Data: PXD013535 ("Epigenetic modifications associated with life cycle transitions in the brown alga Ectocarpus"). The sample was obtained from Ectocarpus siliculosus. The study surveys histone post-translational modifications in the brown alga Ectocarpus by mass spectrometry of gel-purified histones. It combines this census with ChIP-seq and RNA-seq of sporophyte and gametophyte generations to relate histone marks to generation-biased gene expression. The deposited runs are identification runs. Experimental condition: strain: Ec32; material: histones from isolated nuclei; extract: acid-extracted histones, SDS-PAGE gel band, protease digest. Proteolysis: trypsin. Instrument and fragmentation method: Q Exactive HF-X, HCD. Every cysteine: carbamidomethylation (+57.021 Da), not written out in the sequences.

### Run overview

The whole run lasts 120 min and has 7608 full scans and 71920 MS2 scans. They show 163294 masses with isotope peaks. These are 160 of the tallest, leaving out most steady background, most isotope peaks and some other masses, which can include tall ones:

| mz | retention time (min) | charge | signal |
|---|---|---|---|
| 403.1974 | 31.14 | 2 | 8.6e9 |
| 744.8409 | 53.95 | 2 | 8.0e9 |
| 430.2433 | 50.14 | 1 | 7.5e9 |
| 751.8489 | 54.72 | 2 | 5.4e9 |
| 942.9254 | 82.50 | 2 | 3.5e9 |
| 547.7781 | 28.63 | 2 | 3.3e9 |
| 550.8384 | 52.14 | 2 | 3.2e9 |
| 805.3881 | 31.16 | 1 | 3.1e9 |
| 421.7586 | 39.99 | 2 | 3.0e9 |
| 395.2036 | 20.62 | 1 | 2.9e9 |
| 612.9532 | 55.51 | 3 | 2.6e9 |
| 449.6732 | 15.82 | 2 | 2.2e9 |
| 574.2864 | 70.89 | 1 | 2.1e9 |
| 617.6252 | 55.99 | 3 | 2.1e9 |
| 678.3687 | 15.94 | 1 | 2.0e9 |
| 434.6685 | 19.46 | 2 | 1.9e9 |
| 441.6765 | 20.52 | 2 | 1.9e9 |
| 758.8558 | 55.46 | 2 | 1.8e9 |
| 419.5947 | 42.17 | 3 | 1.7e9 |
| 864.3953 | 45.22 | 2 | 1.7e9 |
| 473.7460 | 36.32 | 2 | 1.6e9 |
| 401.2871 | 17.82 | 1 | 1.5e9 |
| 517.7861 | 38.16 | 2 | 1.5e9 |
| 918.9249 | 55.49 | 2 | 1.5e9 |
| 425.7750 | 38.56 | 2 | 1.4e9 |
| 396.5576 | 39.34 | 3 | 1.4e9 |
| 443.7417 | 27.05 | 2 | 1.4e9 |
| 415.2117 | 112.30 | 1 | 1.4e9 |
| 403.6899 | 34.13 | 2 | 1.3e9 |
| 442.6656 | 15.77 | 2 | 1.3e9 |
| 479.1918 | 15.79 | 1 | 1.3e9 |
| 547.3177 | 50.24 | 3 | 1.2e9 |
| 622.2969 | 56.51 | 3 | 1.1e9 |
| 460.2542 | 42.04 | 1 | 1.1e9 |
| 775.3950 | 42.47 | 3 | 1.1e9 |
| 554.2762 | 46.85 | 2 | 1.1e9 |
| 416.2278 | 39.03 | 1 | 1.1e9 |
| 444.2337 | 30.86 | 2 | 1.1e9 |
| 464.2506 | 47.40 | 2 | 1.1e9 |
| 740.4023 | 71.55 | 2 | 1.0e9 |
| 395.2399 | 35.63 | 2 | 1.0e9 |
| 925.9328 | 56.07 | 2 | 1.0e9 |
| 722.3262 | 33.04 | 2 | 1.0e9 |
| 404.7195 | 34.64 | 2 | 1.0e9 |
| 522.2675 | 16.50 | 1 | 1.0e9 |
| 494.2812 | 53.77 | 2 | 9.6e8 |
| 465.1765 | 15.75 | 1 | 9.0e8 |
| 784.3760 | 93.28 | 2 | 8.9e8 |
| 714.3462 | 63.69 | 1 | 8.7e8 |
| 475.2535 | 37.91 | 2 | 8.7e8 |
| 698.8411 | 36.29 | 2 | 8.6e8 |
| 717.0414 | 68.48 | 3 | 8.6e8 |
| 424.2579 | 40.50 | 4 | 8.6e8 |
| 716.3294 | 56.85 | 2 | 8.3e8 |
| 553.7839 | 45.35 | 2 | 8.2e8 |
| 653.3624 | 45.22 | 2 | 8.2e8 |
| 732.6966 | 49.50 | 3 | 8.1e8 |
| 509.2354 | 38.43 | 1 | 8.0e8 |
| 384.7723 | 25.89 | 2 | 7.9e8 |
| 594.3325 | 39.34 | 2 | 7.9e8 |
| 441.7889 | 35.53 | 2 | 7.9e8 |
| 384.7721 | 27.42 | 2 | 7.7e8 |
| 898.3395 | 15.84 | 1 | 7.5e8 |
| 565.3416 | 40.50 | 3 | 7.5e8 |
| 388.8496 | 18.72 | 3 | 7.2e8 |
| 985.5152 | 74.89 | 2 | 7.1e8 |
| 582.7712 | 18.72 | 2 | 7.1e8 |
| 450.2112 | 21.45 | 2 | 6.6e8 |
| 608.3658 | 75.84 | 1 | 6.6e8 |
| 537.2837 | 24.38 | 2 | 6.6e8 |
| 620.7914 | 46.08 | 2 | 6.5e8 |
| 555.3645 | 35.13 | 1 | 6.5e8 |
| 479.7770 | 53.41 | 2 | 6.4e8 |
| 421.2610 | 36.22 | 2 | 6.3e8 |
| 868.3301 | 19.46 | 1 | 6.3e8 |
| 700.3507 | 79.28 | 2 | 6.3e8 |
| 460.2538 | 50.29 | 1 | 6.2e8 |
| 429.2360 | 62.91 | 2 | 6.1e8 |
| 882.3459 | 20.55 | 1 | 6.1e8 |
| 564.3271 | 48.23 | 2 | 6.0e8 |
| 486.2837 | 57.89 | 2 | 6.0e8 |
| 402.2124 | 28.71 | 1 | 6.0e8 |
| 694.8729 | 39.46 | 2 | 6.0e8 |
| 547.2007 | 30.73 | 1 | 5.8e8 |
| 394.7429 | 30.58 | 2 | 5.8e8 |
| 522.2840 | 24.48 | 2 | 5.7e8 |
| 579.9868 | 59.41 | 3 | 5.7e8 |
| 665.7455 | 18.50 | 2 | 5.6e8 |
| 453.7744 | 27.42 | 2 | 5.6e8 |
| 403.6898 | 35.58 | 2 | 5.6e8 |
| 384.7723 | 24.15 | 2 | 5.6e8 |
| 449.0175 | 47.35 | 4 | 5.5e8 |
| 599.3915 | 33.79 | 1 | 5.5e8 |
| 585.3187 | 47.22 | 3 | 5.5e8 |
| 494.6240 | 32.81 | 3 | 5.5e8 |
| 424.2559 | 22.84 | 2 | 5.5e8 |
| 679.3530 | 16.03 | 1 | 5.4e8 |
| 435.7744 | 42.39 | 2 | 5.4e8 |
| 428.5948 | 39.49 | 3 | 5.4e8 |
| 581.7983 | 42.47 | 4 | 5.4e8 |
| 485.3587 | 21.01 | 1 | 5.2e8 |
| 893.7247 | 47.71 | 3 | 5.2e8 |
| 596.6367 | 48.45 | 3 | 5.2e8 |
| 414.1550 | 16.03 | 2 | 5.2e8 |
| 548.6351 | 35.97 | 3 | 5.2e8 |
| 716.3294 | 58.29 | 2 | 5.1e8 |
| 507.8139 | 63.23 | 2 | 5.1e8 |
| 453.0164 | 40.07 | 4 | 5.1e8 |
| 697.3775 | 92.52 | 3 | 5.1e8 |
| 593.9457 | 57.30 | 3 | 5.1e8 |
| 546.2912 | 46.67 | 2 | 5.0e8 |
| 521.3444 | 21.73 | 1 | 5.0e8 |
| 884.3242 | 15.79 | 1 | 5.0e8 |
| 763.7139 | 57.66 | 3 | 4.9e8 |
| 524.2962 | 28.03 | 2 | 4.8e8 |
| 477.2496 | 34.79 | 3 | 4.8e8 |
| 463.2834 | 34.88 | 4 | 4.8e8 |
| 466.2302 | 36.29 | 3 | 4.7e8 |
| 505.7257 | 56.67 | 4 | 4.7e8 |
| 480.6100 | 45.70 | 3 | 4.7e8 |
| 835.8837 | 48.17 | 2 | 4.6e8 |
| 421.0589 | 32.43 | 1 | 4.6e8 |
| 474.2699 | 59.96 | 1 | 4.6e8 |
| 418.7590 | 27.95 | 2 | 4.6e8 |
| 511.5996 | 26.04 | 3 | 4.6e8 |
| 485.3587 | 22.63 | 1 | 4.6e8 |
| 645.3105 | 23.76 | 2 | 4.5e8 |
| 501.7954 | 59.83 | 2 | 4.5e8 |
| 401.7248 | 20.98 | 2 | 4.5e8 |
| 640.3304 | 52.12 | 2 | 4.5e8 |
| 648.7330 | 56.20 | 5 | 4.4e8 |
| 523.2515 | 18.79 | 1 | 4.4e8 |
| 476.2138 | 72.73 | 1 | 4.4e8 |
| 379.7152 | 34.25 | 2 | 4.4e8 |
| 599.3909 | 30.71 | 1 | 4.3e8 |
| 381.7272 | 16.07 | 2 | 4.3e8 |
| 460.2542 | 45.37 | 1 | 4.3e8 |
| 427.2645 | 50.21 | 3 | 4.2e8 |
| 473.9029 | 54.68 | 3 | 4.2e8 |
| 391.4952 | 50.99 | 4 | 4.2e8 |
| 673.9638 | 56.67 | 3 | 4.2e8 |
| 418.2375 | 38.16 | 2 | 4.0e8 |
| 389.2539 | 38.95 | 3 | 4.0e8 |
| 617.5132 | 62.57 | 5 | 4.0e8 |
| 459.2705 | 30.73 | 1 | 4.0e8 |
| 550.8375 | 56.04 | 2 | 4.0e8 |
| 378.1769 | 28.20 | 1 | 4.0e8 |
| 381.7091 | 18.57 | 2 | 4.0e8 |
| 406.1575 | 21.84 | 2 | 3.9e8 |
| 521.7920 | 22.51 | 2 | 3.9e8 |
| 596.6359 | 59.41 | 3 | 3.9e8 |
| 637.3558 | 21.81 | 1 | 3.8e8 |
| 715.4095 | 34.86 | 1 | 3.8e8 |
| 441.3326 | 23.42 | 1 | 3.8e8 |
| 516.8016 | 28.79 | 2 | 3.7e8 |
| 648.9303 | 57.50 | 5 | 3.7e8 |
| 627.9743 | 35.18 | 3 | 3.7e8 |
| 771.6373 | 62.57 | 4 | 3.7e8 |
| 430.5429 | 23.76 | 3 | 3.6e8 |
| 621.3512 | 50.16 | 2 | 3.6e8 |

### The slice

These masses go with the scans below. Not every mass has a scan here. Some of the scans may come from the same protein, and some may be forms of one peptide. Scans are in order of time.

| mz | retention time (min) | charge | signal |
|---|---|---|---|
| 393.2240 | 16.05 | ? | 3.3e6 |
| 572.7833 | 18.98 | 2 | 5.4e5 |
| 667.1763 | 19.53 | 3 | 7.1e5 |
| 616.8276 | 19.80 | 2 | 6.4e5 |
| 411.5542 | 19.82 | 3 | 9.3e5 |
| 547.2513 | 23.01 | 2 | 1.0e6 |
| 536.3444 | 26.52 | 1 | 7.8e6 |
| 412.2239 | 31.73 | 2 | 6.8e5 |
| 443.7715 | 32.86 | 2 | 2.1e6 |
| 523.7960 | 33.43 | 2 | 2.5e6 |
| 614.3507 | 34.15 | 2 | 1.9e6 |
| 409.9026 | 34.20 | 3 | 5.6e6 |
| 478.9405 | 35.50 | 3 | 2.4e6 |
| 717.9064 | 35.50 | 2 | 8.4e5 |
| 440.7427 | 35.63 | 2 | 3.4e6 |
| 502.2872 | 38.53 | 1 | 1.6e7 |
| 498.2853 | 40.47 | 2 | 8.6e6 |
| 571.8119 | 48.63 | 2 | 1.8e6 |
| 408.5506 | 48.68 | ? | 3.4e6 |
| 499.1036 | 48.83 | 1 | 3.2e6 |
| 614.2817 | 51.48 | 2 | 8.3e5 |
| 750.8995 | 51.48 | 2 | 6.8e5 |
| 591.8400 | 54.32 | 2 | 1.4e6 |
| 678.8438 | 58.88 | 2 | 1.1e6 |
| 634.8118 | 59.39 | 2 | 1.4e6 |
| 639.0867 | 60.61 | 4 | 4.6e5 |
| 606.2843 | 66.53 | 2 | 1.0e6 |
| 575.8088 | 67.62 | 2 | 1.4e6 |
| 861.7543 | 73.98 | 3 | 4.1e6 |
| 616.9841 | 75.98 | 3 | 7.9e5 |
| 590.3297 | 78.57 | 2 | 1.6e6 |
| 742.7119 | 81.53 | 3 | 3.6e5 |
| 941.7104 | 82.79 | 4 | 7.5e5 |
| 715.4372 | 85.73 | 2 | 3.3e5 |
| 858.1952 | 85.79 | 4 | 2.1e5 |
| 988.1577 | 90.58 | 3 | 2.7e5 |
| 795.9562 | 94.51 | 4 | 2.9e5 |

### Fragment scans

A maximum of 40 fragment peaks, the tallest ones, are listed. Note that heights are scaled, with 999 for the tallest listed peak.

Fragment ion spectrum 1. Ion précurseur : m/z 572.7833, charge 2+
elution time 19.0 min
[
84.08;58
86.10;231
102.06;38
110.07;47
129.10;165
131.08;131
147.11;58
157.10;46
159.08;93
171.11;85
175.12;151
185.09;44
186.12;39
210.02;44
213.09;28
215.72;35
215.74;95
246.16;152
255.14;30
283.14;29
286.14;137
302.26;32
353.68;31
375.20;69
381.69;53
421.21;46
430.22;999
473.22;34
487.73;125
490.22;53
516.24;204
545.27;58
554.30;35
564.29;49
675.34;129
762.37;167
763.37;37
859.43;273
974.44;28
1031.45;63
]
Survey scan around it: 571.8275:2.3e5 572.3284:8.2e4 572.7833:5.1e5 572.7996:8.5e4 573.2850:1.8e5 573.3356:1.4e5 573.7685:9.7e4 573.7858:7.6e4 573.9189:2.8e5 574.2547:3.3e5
Ion assignments: y1 +R = 175.12; y2 +A = 246.16; y3 +E = 375.20; y6 +GKD = 675.34; y7 +S = 762.37; y7(2+) = 381.69; y8 +P = 859.43; y8(2+) = 430.22; y9(2+) +D = 487.73; y10(2+) +G = 516.24; b2 +IG = 171.11; b3 +D = 286.14; y8-H2O(2+) = 421.21; int(PS-CO) = 157.10; int(PS) = 185.09; int(GK) = 186.12; int(DP) = 213.09; imm(K-NH3) = 84.08; imm(L/I) = 86.10; imm(E) = 102.06
Interpretation: IGDPSGKDEAR
Est. probability: 0.99
Protein: Tyrosine--tRNA ligase (Esi_0053_0006, D8LPN5)

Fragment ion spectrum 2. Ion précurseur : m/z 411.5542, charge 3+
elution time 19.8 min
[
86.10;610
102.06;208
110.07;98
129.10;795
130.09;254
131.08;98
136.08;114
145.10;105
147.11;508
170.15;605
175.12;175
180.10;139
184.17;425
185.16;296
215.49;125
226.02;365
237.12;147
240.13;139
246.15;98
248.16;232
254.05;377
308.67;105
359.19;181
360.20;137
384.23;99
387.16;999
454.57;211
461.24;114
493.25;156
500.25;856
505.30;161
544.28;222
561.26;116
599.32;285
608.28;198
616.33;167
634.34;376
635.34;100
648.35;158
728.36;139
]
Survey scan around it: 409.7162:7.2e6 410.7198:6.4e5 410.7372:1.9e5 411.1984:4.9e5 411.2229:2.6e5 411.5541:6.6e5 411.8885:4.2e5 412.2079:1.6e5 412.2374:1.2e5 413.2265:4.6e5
Ion assignments: y1 +K = 147.11; y2 +T = 248.16; y4 +KE = 505.30; y5 +E = 634.34; b3 +RDD = 387.16; b4 +L = 500.25; b5 +V = 599.32; b6 +E = 728.36; b8(2+) +KE = 493.25; y1-H2O = 129.10; y1-NH3 = 130.09; y3-H2O = 359.19; y3-H2O(2+) = 180.10; y5-H2O = 616.33; y5-H2O(2+) = 308.67; imm(L/I) = 86.10; imm(E) = 102.06
Interpretation: RDDLVEKETK
Est. probability: 0.99
Protein: GatB/YqeY (Esi_0009_0143, D8LTS6)

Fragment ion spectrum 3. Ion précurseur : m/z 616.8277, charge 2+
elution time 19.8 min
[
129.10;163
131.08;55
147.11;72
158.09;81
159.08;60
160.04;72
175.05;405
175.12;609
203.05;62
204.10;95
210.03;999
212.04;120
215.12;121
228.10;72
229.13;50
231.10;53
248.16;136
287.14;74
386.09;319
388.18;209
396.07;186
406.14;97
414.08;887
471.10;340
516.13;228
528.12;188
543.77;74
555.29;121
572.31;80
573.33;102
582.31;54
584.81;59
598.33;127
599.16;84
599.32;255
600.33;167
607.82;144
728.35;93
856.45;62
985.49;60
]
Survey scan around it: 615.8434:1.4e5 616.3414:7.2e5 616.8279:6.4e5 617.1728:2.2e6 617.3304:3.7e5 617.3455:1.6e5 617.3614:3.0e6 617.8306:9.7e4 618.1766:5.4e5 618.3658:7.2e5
Same neutral mass as scan 2, in a different charge state and at about the same time. Recurring here: that scan's b5, b6, y1 and y2.
Ion assignments: y1 +K = 147.11; y2 +T = 248.16; b5 = 599.32; b6 +E = 728.35; b7 +K = 856.45; b8 +E = 985.49; b9(2+) +T = 543.77; y1-H2O = 129.10; prec-H2O(2+) = 607.82
Interpretation: RDDLVEKETK
Est. probability: 0.90
Protein: GatB/YqeY (Esi_0009_0143, D8LTS6)

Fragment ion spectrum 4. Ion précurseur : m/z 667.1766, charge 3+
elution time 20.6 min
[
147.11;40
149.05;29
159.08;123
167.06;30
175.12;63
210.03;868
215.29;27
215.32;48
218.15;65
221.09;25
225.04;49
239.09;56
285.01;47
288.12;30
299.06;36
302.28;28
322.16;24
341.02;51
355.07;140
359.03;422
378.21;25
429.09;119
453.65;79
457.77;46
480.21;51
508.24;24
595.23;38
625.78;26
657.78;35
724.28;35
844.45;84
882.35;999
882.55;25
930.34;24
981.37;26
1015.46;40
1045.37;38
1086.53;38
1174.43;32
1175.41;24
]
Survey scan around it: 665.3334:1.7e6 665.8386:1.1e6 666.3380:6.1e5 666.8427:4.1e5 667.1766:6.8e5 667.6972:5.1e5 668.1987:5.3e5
Ion assignments: no ion series assigned
Interpretation: not identified

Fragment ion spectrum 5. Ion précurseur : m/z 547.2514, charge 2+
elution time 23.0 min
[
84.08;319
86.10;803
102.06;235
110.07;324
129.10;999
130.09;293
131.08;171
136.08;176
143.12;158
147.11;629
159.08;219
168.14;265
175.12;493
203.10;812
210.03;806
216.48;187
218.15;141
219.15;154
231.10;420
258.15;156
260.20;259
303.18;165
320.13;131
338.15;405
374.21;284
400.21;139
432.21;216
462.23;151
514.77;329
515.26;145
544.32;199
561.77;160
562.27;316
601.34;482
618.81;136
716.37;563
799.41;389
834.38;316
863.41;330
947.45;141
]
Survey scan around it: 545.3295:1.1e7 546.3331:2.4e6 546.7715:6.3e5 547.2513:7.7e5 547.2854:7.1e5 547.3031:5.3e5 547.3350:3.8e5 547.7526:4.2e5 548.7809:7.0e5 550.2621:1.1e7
Ion assignments: y1 +R = 175.12; y2 +Q = 303.18; y3 +A = 374.21; y5 +GL = 544.32; y6 +G = 601.34; y7 +D = 716.37; y8 +M[Oxidation] = 863.41; y8(2+) = 432.21; b2 +TE = 231.10; y8-CH4SO = 799.41; y8-CH4SO(2+) = 400.21; a2 = 203.10; imm(L/I) = 86.10; imm(E) = 102.06
Interpretation: TEM[Oxidation]DGGLAQR
Est. probability: 0.99
Protein: GatB/YqeY (Esi_0009_0143, D8LTS6)

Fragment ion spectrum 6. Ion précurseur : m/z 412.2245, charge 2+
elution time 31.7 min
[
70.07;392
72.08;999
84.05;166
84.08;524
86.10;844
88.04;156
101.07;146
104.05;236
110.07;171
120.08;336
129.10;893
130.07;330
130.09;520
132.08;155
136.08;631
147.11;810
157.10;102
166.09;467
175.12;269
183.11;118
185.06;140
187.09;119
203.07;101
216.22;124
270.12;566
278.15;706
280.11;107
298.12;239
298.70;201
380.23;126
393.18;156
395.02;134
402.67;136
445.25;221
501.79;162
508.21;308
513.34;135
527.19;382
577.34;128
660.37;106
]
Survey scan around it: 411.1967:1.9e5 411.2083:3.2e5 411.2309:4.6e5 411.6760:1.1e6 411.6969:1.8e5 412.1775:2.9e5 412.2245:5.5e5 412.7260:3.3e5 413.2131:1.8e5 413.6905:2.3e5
Ion assignments: y1 +K = 147.11; y5 = 577.34; y1-H2O = 129.10; y1-NH3 = 130.09; y5-CH4SO = 513.34; y6-CH4SO = 660.37; b2-CH4SO = 183.11; prec-CH4SO(2+) = 380.23; imm(V) = 72.08; imm(K-NH3) = 84.08; imm(L/I) = 86.10; imm(M) = 104.05
Interpretation: VM[Oxidation]GLLM[Oxidation]K
Est. probability: 0.25
Protein: GatB/YqeY (Esi_0009_0143, D8LTS6), if the peptide is right

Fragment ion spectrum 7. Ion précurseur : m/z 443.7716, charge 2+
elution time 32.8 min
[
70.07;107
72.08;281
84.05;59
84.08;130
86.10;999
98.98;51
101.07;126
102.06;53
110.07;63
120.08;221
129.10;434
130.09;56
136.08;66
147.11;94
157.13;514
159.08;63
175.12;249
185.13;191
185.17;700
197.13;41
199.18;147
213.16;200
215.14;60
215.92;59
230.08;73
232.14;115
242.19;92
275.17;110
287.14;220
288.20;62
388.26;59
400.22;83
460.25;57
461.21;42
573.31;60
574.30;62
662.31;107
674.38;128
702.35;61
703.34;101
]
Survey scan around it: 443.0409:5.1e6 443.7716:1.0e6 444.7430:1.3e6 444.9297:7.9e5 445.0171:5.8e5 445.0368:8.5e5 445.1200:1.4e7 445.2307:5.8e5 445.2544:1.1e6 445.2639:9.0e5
Ion assignments: y3 +KGA = 275.17; y4 +L = 388.26; y7 +SAQ = 674.38; b2 +LV = 213.16; a2 = 185.17; int(SAQ) = 287.14; imm(V) = 72.08; imm(Q-NH3) = 84.05; imm(K-NH3) = 84.08; imm(L/I) = 86.10; imm(Q) = 101.07
Interpretation: LVSAQLKGA
Est. probability: 0.90
Protein: GatB/YqeY (Esi_0009_0143, D8LTS6)

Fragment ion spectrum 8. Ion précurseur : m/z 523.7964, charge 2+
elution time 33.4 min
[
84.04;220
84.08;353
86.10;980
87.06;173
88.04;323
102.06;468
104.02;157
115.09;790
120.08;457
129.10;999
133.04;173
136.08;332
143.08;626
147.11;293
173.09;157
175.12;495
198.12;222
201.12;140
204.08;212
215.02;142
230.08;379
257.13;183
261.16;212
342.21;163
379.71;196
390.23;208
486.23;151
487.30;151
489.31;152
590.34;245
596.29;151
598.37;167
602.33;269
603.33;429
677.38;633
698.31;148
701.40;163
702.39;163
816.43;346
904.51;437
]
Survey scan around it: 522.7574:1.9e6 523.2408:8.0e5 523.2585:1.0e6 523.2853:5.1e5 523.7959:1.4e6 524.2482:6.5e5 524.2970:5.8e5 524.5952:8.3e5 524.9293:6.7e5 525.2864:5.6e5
Ion assignments: y1 +K = 147.11; y4 +GSV = 390.23; y5 +V = 489.31; y7 +ST = 677.38; y10 +GGL = 904.51; b2 +AA = 143.08; b4 +GG = 257.13; y1-H2O = 129.10; a2 = 115.09; imm(K-NH3) = 84.08; imm(L/I) = 86.10
Interpretation: AAGGLSTVGSVK
Est. probability: 0.99
Protein: Uncharacterized protein (Esi_0293_0017, D8LKD4)

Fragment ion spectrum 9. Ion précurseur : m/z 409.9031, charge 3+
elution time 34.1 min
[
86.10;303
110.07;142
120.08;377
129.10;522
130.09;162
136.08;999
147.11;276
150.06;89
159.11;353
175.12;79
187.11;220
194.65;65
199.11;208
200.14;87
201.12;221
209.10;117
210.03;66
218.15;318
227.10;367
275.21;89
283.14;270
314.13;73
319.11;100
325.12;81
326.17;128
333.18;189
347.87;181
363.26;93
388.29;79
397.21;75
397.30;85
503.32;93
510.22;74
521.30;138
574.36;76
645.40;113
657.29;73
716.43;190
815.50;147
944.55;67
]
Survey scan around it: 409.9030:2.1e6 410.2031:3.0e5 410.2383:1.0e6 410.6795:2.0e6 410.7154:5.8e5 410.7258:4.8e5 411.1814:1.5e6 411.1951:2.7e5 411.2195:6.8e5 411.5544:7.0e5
Ion assignments: y1 +K = 147.11; y2 +K = 275.21; y3 +L = 388.29; y3(2+) = 194.65; y4 +D = 503.32; y5 +A = 574.36; y6 +A = 645.40; y7 +A = 716.43; y8 +V = 815.50; y9 +E = 944.55; y10(2+) +P = 521.30; y10(3+) = 347.87; b2 +VS = 187.11; y1-H2O = 129.10; y1-NH3 = 130.09; a2 = 159.11; int(SPE) = 314.13; int(PEV) = 326.17; int(PEVA) = 397.21; imm(L/I) = 86.10
Interpretation: VSPEVAAADLKK
Est. probability: 0.99
Protein: Uncharacterized protein (Esi_0293_0017, D8LKD4)

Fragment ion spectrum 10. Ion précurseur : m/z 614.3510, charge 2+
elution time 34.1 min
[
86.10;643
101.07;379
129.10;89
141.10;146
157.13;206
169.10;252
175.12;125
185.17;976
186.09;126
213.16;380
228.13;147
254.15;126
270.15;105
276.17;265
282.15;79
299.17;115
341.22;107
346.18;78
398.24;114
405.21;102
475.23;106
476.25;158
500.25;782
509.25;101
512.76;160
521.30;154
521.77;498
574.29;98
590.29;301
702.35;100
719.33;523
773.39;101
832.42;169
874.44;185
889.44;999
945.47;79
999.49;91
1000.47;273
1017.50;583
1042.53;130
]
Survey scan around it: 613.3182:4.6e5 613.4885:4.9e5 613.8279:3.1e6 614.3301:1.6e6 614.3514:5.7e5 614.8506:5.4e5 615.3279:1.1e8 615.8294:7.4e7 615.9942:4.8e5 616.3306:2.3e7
Ion assignments: y10(2+) = 521.30; y1-H2O = 129.10; b2-H2O = 169.10; imm(L/I) = 86.10
Interpretation: VSPEVAAADLKK
Est. probability: 0.60
Protein: Uncharacterized protein (Esi_0293_0017, D8LKD4), if the peptide is right
Looks chimeric with: IVQGIENAETR (2+, m/z 615.33): y1 = 175.12; b2 = 213.16; y2 = 276.17; b3 = 341.22; b4 = 398.24; y3 = 405.21; y4 = 476.25; y5 = 590.29; y6 = 719.33; y7 = 832.42; y8 = 889.44; y9 = 1017.50

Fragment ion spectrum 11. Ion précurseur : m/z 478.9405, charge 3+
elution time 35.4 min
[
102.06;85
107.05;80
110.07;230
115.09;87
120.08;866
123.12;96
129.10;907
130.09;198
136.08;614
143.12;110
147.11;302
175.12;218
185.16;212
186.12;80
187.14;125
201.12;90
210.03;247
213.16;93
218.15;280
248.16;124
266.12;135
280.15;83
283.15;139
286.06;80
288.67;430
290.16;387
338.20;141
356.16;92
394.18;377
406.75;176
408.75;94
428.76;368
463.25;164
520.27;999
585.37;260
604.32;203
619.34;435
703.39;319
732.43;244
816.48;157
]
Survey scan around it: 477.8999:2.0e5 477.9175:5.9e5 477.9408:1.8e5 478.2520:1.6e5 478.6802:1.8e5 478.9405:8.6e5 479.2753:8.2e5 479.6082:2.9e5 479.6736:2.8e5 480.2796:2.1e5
Ion assignments: y1 +K = 147.11; y2 +T = 248.16; y5 +GGT = 463.25; y6 +G = 520.27; y7 +V = 619.34; y8 +L = 732.43; b3 +AGH = 266.12; b4 +Q = 394.18; b6 +PI = 604.32; b7 +V = 703.39; b8 +L = 816.48; y1-H2O = 129.10; y1-NH3 = 130.09; imm(H) = 110.07
Interpretation: AGHQPIVLVGGGTTK
Est. probability: 0.99
Protein: Tyrosine--tRNA ligase (Esi_0053_0006, D8LPN5)

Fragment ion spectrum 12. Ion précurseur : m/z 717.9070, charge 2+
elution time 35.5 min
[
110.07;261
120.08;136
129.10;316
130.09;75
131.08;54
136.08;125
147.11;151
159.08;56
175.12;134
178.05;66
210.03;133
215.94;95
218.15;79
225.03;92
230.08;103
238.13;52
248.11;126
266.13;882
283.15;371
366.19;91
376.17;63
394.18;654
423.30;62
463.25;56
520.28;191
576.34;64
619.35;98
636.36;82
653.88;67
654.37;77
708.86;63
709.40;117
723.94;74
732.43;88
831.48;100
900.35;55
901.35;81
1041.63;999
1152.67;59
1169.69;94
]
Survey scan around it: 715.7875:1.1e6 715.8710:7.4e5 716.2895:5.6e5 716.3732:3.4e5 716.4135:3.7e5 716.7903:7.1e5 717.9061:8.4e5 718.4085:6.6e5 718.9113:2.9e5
Same neutral mass as scan 11, in a different charge state and at about the same time. Shared peaks include scan 11's b3, b4, y1, y5, y6, y7 and y8.
Ion assignments: y1 +K = 147.11; y5 = 463.25; y6 +G = 520.28; y7 +V = 619.35; y8 +L = 732.43; y9 +V = 831.48; y11 +PI = 1041.63; y12 +Q = 1169.69; y13(2+) +H = 653.88; b3 +AGH = 266.13; b4 +Q = 394.18; y1-H2O = 129.10; y1-NH3 = 130.09; y12-NH3 = 1152.67; y12-H2O(2+) = 576.34; b3-H2O = 248.11; b4-H2O = 376.17; a3 = 238.13; a4 = 366.19; prec-NH3(2+) = 709.40; int(GT-CO) = 131.08; int(GT) = 159.08; int(PIVL) = 423.30; imm(H) = 110.07
Interpretation: AGHQPIVLVGGGTTK
Est. probability: 0.99
Protein: Tyrosine--tRNA ligase (Esi_0053_0006, D8LPN5)

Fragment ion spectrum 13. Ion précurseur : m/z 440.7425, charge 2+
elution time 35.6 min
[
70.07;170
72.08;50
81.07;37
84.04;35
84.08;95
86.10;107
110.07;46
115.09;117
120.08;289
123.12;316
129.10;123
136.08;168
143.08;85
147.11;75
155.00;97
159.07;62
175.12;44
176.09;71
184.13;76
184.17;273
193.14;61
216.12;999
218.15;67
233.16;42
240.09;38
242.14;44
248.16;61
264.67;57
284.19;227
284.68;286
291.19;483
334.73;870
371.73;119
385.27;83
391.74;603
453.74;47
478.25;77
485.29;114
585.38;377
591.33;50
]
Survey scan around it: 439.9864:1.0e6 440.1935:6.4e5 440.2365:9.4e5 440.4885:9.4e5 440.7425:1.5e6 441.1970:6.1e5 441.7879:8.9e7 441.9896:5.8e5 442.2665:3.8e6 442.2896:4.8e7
Ion assignments: y1 +K = 147.11; y2 +T = 248.16; y4 +TE = 478.25; y5 +L = 591.33; b2 +AA = 143.08; y1-H2O = 129.10; a2 = 115.09; imm(E-H2O) = 84.04; imm(K-NH3) = 84.08; imm(L/I) = 86.10; imm(F) = 120.08
Interpretation: AAFLTETK
Est. probability: 0.90
Protein: GatB/YqeY (Esi_0009_0143, D8LTS6)

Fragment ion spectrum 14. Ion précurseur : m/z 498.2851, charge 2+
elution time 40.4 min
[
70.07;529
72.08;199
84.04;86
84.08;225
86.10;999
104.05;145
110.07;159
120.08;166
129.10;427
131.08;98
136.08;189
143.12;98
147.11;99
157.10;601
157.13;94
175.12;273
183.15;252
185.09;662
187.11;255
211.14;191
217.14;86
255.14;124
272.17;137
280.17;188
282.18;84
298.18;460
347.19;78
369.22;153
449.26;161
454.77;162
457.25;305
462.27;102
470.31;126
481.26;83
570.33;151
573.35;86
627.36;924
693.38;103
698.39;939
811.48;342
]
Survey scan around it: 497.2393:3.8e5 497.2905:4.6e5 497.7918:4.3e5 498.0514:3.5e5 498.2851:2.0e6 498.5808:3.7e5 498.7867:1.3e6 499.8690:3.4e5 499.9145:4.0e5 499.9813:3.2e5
Ion assignments: y1 +R = 175.12; y2 +P = 272.17; y4 +GQ = 457.25; y5 +I = 570.33; y6 +G = 627.36; y7 +A = 698.39; y8 +L = 811.48; y9(2+) +P = 454.77; b2 +SP = 185.09; b3 +L = 298.18; b4 +A = 369.22; y2-NH3 = 255.14; b3-H2O = 280.17; a2 = 157.10; int(PL-CO) = 183.15; int(PL) = 211.14; int(PLA) = 282.18; imm(P) = 70.07; imm(Q-NH3) = 84.04; imm(L/I) = 86.10
Interpretation: SPLAGIGQPR
Est. probability: 0.99
Protein: Uncharacterized protein (Esi_0293_0017, D8LKD4)

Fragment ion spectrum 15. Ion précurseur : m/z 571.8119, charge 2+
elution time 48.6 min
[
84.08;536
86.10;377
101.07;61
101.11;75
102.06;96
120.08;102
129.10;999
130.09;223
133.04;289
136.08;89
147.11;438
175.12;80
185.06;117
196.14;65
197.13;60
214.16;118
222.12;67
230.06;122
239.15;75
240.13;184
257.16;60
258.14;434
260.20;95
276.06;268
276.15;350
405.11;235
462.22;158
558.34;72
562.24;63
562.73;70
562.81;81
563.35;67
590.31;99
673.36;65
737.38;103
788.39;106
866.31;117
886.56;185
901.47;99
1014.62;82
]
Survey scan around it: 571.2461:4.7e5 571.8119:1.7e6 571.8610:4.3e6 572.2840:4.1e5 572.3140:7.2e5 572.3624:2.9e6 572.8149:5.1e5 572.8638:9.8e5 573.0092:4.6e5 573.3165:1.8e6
Ion assignments: y1 +R = 175.12; y5 = 558.34; y6 +D = 673.36; y7 +D = 788.39; y8 +L = 901.47; a1 = 101.07; a2 = 214.16; prec-H2O(2+) = 562.81; imm(L/I) = 86.10
Interpretation: QLLDDAAIQR
Est. probability: 0.99
Protein: Tyrosine--tRNA ligase (Esi_0053_0006, D8LPN5)

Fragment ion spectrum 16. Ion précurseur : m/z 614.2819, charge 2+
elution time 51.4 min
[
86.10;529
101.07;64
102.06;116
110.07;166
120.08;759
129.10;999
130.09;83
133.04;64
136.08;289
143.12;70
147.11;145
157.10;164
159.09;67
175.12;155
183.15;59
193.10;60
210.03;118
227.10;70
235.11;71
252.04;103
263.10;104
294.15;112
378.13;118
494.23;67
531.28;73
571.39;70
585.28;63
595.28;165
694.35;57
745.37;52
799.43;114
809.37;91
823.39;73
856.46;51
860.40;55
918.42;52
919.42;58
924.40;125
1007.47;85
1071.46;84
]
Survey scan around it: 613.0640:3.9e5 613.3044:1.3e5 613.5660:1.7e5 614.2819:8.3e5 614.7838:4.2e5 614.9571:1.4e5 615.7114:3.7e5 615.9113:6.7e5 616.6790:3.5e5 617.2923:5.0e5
Ion assignments: y1 +K = 147.11; y2 +M[Oxidation] = 294.15; y4 +AE = 494.23; y5 +T = 595.28; y6 +V = 694.35; y7 +D = 809.37; y8 +D = 924.40; y9 +F = 1071.46; b2 +GV = 157.10; y1-NH3 = 130.09; y5-CH4SO = 531.28; y7-CH4SO = 745.37; y8-CH4SO = 860.40; y9-CH4SO = 1007.47; a2 = 129.10; int(FD-CO) = 235.11; int(FD) = 263.10; int(FDD) = 378.13; imm(E) = 102.06; imm(F) = 120.08
Interpretation: GVFDDVTAEM[Oxidation]K
Est. probability: 0.99
Protein: GatB/YqeY (Esi_0009_0143, D8LTS6)

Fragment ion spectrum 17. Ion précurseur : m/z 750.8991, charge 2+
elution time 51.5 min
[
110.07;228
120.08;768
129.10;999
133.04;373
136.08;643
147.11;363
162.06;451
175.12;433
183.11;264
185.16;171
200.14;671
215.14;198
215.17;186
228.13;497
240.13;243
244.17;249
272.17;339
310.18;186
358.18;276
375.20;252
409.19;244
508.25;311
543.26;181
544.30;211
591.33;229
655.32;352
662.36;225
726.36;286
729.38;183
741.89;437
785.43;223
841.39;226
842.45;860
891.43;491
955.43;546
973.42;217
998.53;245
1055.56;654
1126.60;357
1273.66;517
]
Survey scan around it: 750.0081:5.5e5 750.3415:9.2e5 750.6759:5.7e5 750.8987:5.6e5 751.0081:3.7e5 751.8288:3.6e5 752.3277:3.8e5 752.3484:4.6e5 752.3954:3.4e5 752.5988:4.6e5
Ion assignments: y1 +R = 175.12; y2 +P = 272.17; y8 = 785.43; y9 +G = 842.45; y12 +GGV = 1055.56; y13 +A = 1126.60; y14 +F = 1273.66; b2 +QV = 228.13; b3 +F = 375.20; b3-NH3 = 358.18; b6-NH3 = 543.26; a2 = 200.14; prec-H2O(2+) = 741.89; imm(F) = 120.08
Interpretation: QVFAGGVGGSNAALPR
Est. probability: 0.99
Protein: Tyrosine--tRNA ligase (Esi_0053_0006, D8LPN5)
Looks chimeric with: EKGVDTVACM[Oxidation]SVNDAFVM[Oxidation]SR (3+, m/z 750.01): y3 = 409.19; y4 = 508.25; y5 = 655.32; y6 = 726.36; b7 = 729.38; y7 = 841.39; y8 = 955.43

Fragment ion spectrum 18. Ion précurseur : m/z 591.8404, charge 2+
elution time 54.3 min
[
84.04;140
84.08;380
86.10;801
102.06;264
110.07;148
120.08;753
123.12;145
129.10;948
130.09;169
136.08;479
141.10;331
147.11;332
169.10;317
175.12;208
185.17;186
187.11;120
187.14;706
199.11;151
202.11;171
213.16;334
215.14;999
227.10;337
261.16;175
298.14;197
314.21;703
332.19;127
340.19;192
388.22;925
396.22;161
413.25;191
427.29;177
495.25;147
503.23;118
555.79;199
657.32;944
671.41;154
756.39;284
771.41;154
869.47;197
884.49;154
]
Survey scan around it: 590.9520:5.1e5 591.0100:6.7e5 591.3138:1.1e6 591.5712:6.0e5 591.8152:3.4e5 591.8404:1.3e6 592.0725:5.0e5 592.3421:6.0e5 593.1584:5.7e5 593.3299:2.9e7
Ion assignments: no ion series assigned
Interpretation: not identified

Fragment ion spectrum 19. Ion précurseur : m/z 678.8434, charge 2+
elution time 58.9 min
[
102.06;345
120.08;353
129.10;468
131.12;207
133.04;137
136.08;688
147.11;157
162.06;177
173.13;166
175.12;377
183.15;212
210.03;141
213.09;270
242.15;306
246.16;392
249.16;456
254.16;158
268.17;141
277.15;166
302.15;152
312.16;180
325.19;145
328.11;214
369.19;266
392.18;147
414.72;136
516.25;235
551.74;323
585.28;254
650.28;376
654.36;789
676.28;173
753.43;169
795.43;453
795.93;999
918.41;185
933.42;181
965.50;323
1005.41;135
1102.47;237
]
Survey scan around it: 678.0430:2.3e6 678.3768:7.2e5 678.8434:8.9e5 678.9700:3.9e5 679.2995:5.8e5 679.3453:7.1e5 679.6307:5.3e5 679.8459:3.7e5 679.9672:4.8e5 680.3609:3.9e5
Ion assignments: y1 +R = 175.12; y2 +A = 246.16; y6 = 654.36; y7 +V = 753.43; y9 +PD = 965.50; b2 +YL = 277.15; b3 +D = 392.18; a2 = 249.16; int(PDV) = 312.16; int(DPD) = 328.11; imm(Y) = 136.08
Interpretation: YLDPDVPVPDAR
Est. probability: 0.99
Protein: NADP-dependent oxidoreductase domain-containing protein (Esi_0000_0021, D8LAT8)

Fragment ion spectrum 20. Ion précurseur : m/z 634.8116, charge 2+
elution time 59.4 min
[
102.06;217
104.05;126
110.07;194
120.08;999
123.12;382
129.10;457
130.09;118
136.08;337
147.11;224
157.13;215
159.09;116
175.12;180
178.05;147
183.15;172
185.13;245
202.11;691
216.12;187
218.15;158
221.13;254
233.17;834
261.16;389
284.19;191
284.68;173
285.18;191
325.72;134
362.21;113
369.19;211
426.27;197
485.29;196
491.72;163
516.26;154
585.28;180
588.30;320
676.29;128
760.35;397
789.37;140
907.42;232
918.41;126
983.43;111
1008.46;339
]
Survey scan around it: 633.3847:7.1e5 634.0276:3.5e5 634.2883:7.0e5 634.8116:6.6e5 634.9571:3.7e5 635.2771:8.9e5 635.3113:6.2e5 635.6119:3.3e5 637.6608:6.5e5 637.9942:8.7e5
Ion assignments: y1 +K = 147.11; y2 +A = 218.15; y6 = 588.30; y8 +GD = 760.35; y9 +F = 907.42; y10 +T = 1008.46; b2 +FL = 261.16; b3 +T = 362.21; y1-H2O = 129.10; y1-NH3 = 130.09; a2 = 233.17; imm(F) = 120.08
Interpretation: FLTFGDGPTDAK
Est. probability: 0.99
Protein: Tyrosine--tRNA ligase (Esi_0053_0006, D8LPN5)

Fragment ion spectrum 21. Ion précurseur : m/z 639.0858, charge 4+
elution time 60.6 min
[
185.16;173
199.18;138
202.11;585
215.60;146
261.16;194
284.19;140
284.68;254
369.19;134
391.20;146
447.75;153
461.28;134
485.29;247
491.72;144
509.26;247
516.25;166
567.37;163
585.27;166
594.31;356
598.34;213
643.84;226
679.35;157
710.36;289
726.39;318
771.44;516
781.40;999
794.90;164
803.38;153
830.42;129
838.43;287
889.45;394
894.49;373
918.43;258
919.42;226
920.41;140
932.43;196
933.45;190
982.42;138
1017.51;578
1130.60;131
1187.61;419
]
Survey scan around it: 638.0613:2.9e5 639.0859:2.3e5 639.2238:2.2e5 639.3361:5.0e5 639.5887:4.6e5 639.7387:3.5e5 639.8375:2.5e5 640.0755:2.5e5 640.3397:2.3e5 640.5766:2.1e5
Ion assignments: y5 = 710.36; y6 +A = 781.40; y7 +L = 894.49; y7(2+) = 447.75; b3 +[Formyl]-YAK = 391.20; b15(2+) = 794.90; b16(2+) +A = 830.42
Interpretation: [Formyl]-YAKIAADIGLTPAQM[Oxidation]ALAWVYSR
Est. probability: 0.25
Protein: NADP-dependent oxidoreductase domain-containing protein (Esi_0000_0021, D8LAT8), if the peptide is right

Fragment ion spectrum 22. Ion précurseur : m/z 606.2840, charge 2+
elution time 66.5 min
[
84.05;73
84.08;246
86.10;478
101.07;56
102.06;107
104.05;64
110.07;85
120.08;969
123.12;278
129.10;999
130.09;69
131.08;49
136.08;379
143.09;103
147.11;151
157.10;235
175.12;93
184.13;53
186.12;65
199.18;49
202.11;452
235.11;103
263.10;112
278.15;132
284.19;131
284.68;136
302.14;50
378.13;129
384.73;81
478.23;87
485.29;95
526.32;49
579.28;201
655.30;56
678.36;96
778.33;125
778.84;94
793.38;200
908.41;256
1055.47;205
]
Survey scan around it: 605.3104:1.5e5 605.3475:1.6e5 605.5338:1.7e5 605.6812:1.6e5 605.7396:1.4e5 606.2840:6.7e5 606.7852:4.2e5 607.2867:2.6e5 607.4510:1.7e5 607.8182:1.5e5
Compared with scan 16, the neutral mass is about 16.00 Da lighter. Shared peaks include scan 16's b2 and y1. Moved by the same mass: scan 16's y2 to 278.15, y4 to 478.23, y5 to 579.28, y7 to 793.38, y8 to 908.41.
Ion assignments: y1 +K = 147.11; y2 +M = 278.15; y4 +AE = 478.23; y5 +T = 579.28; y7 +DV = 793.38; y8 +D = 908.41; y9 +F = 1055.47; b2 +GV = 157.10; y1-NH3 = 130.09; a2 = 129.10; int(FD-CO) = 235.11; int(FD) = 263.10; int(TAE) = 302.14; int(FDD) = 378.13; imm(E-H2O) = 84.05; imm(K-NH3) = 84.08; imm(E) = 102.06; imm(M) = 104.05; imm(F) = 120.08
Interpretation: GVFDDVTAEMK
Est. probability: 0.99
Protein: GatB/YqeY (Esi_0009_0143, D8LTS6)

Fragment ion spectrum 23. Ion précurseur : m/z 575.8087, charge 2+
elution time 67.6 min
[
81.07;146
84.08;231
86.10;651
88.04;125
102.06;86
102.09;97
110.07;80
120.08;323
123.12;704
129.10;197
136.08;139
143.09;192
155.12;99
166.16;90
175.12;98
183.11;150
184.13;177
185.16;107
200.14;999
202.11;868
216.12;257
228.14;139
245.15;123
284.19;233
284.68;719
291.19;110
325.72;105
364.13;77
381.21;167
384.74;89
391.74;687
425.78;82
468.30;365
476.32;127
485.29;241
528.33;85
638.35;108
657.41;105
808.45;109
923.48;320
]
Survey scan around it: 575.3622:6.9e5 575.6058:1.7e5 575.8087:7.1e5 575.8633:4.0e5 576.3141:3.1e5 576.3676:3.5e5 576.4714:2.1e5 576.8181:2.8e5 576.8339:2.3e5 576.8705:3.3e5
Ion assignments: y3 +FSK = 381.21; y6 +ASV = 638.35; y8 +GL = 808.45; y9 +D = 923.48; b2 +NI = 228.14; y1-H2O = 129.10; a2 = 200.14; imm(K-NH3) = 84.08; imm(L/I) = 86.10; imm(D) = 88.04; imm(F) = 120.08
Interpretation: NIDGLASVFSK
Est. probability: 0.90
Protein: Tyrosine--tRNA ligase (Esi_0053_0006, D8LPN5)

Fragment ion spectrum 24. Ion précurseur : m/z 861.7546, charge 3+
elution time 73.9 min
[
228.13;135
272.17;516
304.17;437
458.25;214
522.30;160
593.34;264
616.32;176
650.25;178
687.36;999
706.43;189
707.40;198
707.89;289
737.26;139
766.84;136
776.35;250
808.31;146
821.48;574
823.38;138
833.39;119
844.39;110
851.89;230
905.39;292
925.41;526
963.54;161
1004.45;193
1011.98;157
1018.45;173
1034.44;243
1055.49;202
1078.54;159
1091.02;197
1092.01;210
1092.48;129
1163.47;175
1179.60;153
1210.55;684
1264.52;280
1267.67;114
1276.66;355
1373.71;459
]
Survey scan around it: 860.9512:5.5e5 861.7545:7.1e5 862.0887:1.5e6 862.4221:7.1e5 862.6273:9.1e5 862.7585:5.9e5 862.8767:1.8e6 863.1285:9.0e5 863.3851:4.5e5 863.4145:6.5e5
Ion assignments: y4 = 522.30; y5 +A = 593.34; y6 +L = 706.43; y8 +EQ = 963.54; y9 +D = 1078.54; y10 +T = 1179.60; y11 +P = 1276.66; y12 +P = 1373.71; y12(2+) = 687.36; y18(2+) = 1011.98; y19(2+) +S = 1055.49; y20(2+) +A = 1091.02; b3 +VGF = 304.17; b12 = 1210.55; int(PEHDGN) = 650.25
Interpretation: VGFVASPEHDGNPPTDEQLASFLR
Est. probability: 0.99
Protein: Serine protease-like protein (Esi_0071_0026, D7G618)
Looks chimeric with: NLIHGSDGGESAQHEIGM[Oxidation]WFTEEECSAWPR (4+, m/z 862.38): b2 = 228.13; y2 = 272.17; y3 = 458.25; y5 = 616.32; y6 = 776.35; y7 = 905.39; y8 = 1034.44; y9 = 1163.47; y10 = 1264.52

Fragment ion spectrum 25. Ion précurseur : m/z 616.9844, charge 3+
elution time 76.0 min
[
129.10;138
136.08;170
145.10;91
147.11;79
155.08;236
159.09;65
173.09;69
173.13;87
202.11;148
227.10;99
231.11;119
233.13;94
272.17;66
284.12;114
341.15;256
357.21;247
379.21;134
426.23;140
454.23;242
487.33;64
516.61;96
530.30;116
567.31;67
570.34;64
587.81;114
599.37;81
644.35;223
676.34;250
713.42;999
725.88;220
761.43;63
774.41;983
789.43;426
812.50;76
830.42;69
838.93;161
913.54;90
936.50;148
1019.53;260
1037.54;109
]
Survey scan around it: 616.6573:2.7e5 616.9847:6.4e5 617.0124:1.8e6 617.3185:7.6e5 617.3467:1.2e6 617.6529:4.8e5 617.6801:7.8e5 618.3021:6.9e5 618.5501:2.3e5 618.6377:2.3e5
Ion assignments: y2 +PR = 272.17; y8(2+) = 530.30; y9(2+) +D = 587.81; y10(2+) +L = 644.35; y11(2+) +Y = 725.88; y12(2+) +P = 774.41; y12(3+) = 516.61; y13(2+) +E = 838.93; b2 +AT = 173.09; y13-NH3(2+) = 830.42; b2-H2O = 155.08; b3-H2O = 284.12; a2 = 145.10; imm(Y) = 136.08; imm(W) = 159.09
Interpretation: ATEPYLDRWFNLAPR
Est. probability: 0.99
Protein: SAM-dependent methyltransferases (Esi_0113_0047, D8LD42)
Looks chimeric with: GIAHPEAIFTVPENILK (3+, m/z 617.01): y1 = 147.11; b4 = 379.21; y4 = 487.33; b7 = 676.34; y6 = 713.42; b8 = 789.43; y8 = 913.54; b9 = 936.50; b10 = 1037.54

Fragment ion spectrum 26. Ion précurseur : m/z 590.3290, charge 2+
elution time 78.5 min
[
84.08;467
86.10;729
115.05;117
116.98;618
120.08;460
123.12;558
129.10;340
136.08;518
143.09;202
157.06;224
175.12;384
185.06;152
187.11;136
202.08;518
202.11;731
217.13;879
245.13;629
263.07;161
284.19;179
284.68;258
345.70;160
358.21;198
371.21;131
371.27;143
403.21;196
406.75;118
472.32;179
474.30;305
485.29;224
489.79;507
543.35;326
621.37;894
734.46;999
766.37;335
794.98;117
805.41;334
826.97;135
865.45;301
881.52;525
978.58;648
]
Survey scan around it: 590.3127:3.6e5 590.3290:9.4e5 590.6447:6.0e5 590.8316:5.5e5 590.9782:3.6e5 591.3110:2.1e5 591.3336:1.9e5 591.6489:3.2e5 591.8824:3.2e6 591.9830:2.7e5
Ion assignments: y1 +R = 175.12; y4 +SIV = 474.30; y5 +F = 621.37; y6 +L = 734.46; y7 +F = 881.52; y8 +P = 978.58; y8(2+) = 489.79; b2 +SN = 202.08; b2-NH3 = 185.06; int(PF-CO) = 217.13; int(PF) = 245.13; int(PFL) = 358.21; imm(L/I) = 86.10; imm(F) = 120.08
Interpretation: SNPFLFSIVR
Est. probability: 0.99
Protein: SAM-dependent methyltransferases (Esi_0113_0047, D8LD42)

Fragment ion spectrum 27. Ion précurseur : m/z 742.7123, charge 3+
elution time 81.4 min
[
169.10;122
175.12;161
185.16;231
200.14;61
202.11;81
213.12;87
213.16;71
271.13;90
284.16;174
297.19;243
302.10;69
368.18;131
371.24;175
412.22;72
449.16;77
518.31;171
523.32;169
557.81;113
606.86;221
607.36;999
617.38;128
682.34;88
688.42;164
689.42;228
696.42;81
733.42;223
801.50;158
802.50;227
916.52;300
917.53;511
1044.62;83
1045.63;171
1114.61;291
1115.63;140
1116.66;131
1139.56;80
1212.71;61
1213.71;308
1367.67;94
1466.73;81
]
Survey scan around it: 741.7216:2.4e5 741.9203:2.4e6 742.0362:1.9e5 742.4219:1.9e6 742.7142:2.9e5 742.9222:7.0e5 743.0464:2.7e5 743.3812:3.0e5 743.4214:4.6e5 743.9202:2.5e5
Ion assignments: y10 = 1139.56; y12 +DL = 1367.67; y13 +V = 1466.73; b2 +IV = 213.16; a2 = 185.16
Interpretation: IVDEGFVVDLSTFDGKDELK
Est. probability: 0.60
Protein: Tyrosine--tRNA ligase (Esi_0053_0006, D8LPN5), if the peptide is right

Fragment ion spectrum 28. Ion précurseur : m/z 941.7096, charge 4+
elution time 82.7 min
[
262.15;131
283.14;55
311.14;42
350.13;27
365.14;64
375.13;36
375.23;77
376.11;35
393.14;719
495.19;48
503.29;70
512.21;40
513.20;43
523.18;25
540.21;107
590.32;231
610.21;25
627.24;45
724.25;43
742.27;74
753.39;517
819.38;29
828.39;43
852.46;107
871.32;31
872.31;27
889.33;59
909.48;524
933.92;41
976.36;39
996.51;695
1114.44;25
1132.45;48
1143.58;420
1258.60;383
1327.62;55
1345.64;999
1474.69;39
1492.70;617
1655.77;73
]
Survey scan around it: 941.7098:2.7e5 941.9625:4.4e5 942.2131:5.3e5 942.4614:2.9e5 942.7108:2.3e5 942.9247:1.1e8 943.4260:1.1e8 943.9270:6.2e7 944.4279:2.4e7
Ion assignments: no ion series assigned
Interpretation: unassigned

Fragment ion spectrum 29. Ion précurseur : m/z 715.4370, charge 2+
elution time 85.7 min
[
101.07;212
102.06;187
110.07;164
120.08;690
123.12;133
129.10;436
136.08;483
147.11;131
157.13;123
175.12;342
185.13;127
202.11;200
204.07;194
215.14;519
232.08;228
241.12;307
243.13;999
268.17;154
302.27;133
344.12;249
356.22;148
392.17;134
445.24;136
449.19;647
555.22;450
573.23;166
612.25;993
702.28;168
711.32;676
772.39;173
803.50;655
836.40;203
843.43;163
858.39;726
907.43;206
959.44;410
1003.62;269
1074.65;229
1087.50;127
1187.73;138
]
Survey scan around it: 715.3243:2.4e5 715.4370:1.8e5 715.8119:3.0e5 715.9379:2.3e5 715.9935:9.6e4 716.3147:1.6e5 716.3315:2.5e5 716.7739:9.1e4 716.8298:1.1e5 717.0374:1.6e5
Ion assignments: y1 +K = 147.11; y7 = 803.50; y9 +TV = 1003.62; y10 +A = 1074.65; y11 +I = 1187.73; b2 +LE = 243.13; b3 +I = 356.22; y1-H2O = 129.10; a2 = 215.14; int(VPTF) = 445.24; imm(E) = 102.06; imm(F) = 120.08
Interpretation: LEIATVPTFVLVK
Est. probability: 0.90
Protein: Glutaredoxin (Esi_0207_0027, D7FQR0)

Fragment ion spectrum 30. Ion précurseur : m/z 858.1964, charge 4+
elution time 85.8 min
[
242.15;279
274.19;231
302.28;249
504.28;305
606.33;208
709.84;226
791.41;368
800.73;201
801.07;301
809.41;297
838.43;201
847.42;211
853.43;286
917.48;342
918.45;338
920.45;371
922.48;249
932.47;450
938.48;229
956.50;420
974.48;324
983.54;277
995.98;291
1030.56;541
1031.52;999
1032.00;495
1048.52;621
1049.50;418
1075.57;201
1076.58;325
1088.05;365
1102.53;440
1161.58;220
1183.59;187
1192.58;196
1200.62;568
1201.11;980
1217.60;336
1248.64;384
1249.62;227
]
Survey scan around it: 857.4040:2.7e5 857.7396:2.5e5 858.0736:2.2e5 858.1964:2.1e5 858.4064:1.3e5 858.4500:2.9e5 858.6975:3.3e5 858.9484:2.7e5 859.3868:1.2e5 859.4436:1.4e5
Ion assignments: y6 = 504.28; y10 = 932.47; y11 +V = 1031.52; y12 +W = 1217.60; y16(2+) = 838.43; y18(2+) +EA = 938.48; y19(2+) +D = 995.98; y21(2+) +LA = 1088.05; y23(2+) +PQ = 1200.62; y23(3+) = 800.73; b8 = 917.48; b9 +L = 1030.56; y24-NH3(2+) = 1248.64; y23(2+)+i = 1201.11
Interpretation: TKQLIDAM[Oxidation]LPQLADEATTQKWVDEAIASAGAK
Est. probability: 0.90
Protein: GatB/YqeY (Esi_0009_0143, D8LTS6)

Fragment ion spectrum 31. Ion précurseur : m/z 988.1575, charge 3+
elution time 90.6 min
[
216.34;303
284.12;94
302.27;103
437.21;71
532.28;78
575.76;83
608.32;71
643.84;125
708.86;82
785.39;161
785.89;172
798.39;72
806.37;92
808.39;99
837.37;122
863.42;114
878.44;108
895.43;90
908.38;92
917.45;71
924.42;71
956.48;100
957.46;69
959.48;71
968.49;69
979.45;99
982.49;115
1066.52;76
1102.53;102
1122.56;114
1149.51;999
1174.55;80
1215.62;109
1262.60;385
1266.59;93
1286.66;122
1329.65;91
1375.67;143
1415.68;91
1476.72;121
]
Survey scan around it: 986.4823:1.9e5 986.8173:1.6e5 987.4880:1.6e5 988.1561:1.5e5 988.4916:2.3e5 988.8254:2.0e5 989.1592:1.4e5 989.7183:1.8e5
Ion assignments: y6 = 532.28; y8 +FE = 808.39; y11 +PED = 1149.51; y12 +I = 1262.60; y13 +I = 1375.67; y14 +T = 1476.72; b10 = 1102.53; b11 +L = 1215.62; b11(2+) = 608.32; b12 +A = 1286.66; b12(2+) = 643.84; b15-H2O(2+) = 785.39; b15-NH3(2+) = 785.89; prec-NH3(3+) = 982.49
Interpretation: GEFDVKEPSLLAEATIIPEDFEGEAGAK
Est. probability: 0.90
Protein: Uncharacterized protein (Esi_0293_0017, D8LKD4)

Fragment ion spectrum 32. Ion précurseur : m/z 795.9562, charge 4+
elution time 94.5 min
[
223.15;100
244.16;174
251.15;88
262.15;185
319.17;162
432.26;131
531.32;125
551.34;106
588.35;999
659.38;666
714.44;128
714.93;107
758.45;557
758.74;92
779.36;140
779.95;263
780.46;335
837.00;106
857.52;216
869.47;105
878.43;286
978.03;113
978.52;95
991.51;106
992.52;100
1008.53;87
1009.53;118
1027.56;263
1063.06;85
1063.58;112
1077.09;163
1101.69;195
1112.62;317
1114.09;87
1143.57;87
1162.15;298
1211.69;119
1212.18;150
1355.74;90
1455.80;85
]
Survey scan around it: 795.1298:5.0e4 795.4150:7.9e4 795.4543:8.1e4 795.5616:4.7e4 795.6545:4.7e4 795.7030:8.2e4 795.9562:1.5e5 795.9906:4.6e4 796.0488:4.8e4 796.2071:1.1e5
Ion assignments: y2 +SR = 262.15; y3 +G = 319.17; y4 +I = 432.26; y5 +V = 531.32; y6 +G = 588.35; y7 +A = 659.38; y8 +V = 758.45; y9 +V = 857.52; b20(2+) = 978.03; b21(2+) +V = 1027.56; b22(2+) +V = 1077.09; b23(2+) +A = 1112.62; b24(2+) +V = 1162.15
Interpretation: AAGGLSTVGSVKDLVVENKEVVAVVVAGVIGSR isolated at M+1
Est. probability: 0.90
Protein: Uncharacterized protein (Esi_0293_0017, D8LKD4)

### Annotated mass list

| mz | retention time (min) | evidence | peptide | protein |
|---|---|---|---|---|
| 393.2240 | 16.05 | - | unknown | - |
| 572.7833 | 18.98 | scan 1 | IGDPSGKDEAR | Tyrosine--tRNA ligase (D8LPN5) |
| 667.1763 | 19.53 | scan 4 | unknown | - |
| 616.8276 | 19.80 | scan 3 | RDDLVEKETK | GatB/YqeY (D8LTS6) |
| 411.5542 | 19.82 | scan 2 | RDDLVEKETK | GatB/YqeY (D8LTS6) |
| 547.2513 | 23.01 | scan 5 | TEM[Oxidation]DGGLAQR | GatB/YqeY (D8LTS6) |
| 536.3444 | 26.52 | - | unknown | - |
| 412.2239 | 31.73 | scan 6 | VM[Oxidation]GLLM[Oxidation]K (only a guess) | GatB/YqeY (D8LTS6), if the peptide is right |
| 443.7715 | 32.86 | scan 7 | LVSAQLKGA | GatB/YqeY (D8LTS6) |
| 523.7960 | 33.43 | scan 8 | AAGGLSTVGSVK | Uncharacterized protein (D8LKD4) |
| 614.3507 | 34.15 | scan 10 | VSPEVAAADLKK (uncertain) | Uncharacterized protein (D8LKD4), if the peptide is right |
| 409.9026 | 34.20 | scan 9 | VSPEVAAADLKK | Uncharacterized protein (D8LKD4) |
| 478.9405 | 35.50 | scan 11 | AGHQPIVLVGGGTTK | Tyrosine--tRNA ligase (D8LPN5) |
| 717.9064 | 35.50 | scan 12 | AGHQPIVLVGGGTTK | Tyrosine--tRNA ligase (D8LPN5) |
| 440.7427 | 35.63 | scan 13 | AAFLTETK | GatB/YqeY (D8LTS6) |
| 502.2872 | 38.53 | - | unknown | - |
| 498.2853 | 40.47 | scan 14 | SPLAGIGQPR | Uncharacterized protein (D8LKD4) |
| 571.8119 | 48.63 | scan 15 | QLLDDAAIQR | Tyrosine--tRNA ligase (D8LPN5) |
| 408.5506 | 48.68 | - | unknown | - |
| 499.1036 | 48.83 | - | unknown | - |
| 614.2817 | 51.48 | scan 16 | GVFDDVTAEM[Oxidation]K | GatB/YqeY (D8LTS6) |
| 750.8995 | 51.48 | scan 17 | QVFAGGVGGSNAALPR | Tyrosine--tRNA ligase (D8LPN5) |
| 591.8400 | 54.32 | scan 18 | unknown | - |
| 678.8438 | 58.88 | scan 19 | YLDPDVPVPDAR | NADP-dependent oxidoreductase domain-containing protein (D8LAT8) |
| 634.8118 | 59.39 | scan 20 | FLTFGDGPTDAK | Tyrosine--tRNA ligase (D8LPN5) |
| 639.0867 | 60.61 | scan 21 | [Formyl]-YAKIAADIGLTPAQM[Oxidation]ALAWVYSR (only a guess) | NADP-dependent oxidoreductase domain-containing protein (D8LAT8), if the peptide is right |
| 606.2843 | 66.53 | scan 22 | GVFDDVTAEMK | GatB/YqeY (D8LTS6) |
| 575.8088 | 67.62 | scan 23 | NIDGLASVFSK | Tyrosine--tRNA ligase (D8LPN5) |
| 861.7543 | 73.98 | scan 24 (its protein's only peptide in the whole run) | VGFVASPEHDGNPPTDEQLASFLR | Serine protease-like protein (D7G618) (rests on one peptide) |
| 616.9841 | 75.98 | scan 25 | ATEPYLDRWFNLAPR | SAM-dependent methyltransferases (D8LD42) |
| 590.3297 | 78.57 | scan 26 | SNPFLFSIVR | SAM-dependent methyltransferases (D8LD42) |
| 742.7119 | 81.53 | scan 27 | IVDEGFVVDLSTFDGKDELK (uncertain) | Tyrosine--tRNA ligase (D8LPN5), if the peptide is right |
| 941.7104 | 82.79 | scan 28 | unknown | - |
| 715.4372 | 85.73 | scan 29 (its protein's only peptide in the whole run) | LEIATVPTFVLVK | Glutaredoxin (D7FQR0) (rests on one peptide) |
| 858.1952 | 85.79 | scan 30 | TKQLIDAM[Oxidation]LPQLADEATTQKWVDEAIASAGAK | GatB/YqeY (D8LTS6) |
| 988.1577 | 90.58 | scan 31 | GEFDVKEPSLLAEATIIPEDFEGEAGAK | Uncharacterized protein (D8LKD4) |
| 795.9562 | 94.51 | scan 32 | AAGGLSTVGSVKDLVVENKEVVAVVVAGVIGSR isolated at M+1 | Uncharacterized protein (D8LKD4) |

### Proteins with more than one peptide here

- Scans 1, 11, 12, 15, 17, 20 and 23: 6 peptides of Tyrosine--tRNA ligase (Esi_0053_0006, D8LPN5). These scans cover residues 171-229 and 430-445 of its 524 residues. Scan 27 may belong here too.
- Scans 2, 3, 5, 7, 13, 16, 22 and 30: 6 peptides of GatB/YqeY (Esi_0009_0143, D8LTS6). These scans cover residues 62-72, 91-98, 134-175 and 193-211 of its 211 residues. Scan 6 may belong here too.
- Scans 8, 9, 14, 31 and 32: 5 peptides of Uncharacterized protein (Esi_0293_0017, D8LKD4). These scans cover residues 159-191, 222-243 and 412-439 of its 700 residues. Scan 10 may belong here too.
- Scans 25 and 26: 2 peptides of SAM-dependent methyltransferases (Esi_0113_0047, D8LD42). These scans cover residues 344-368 of its 422 residues.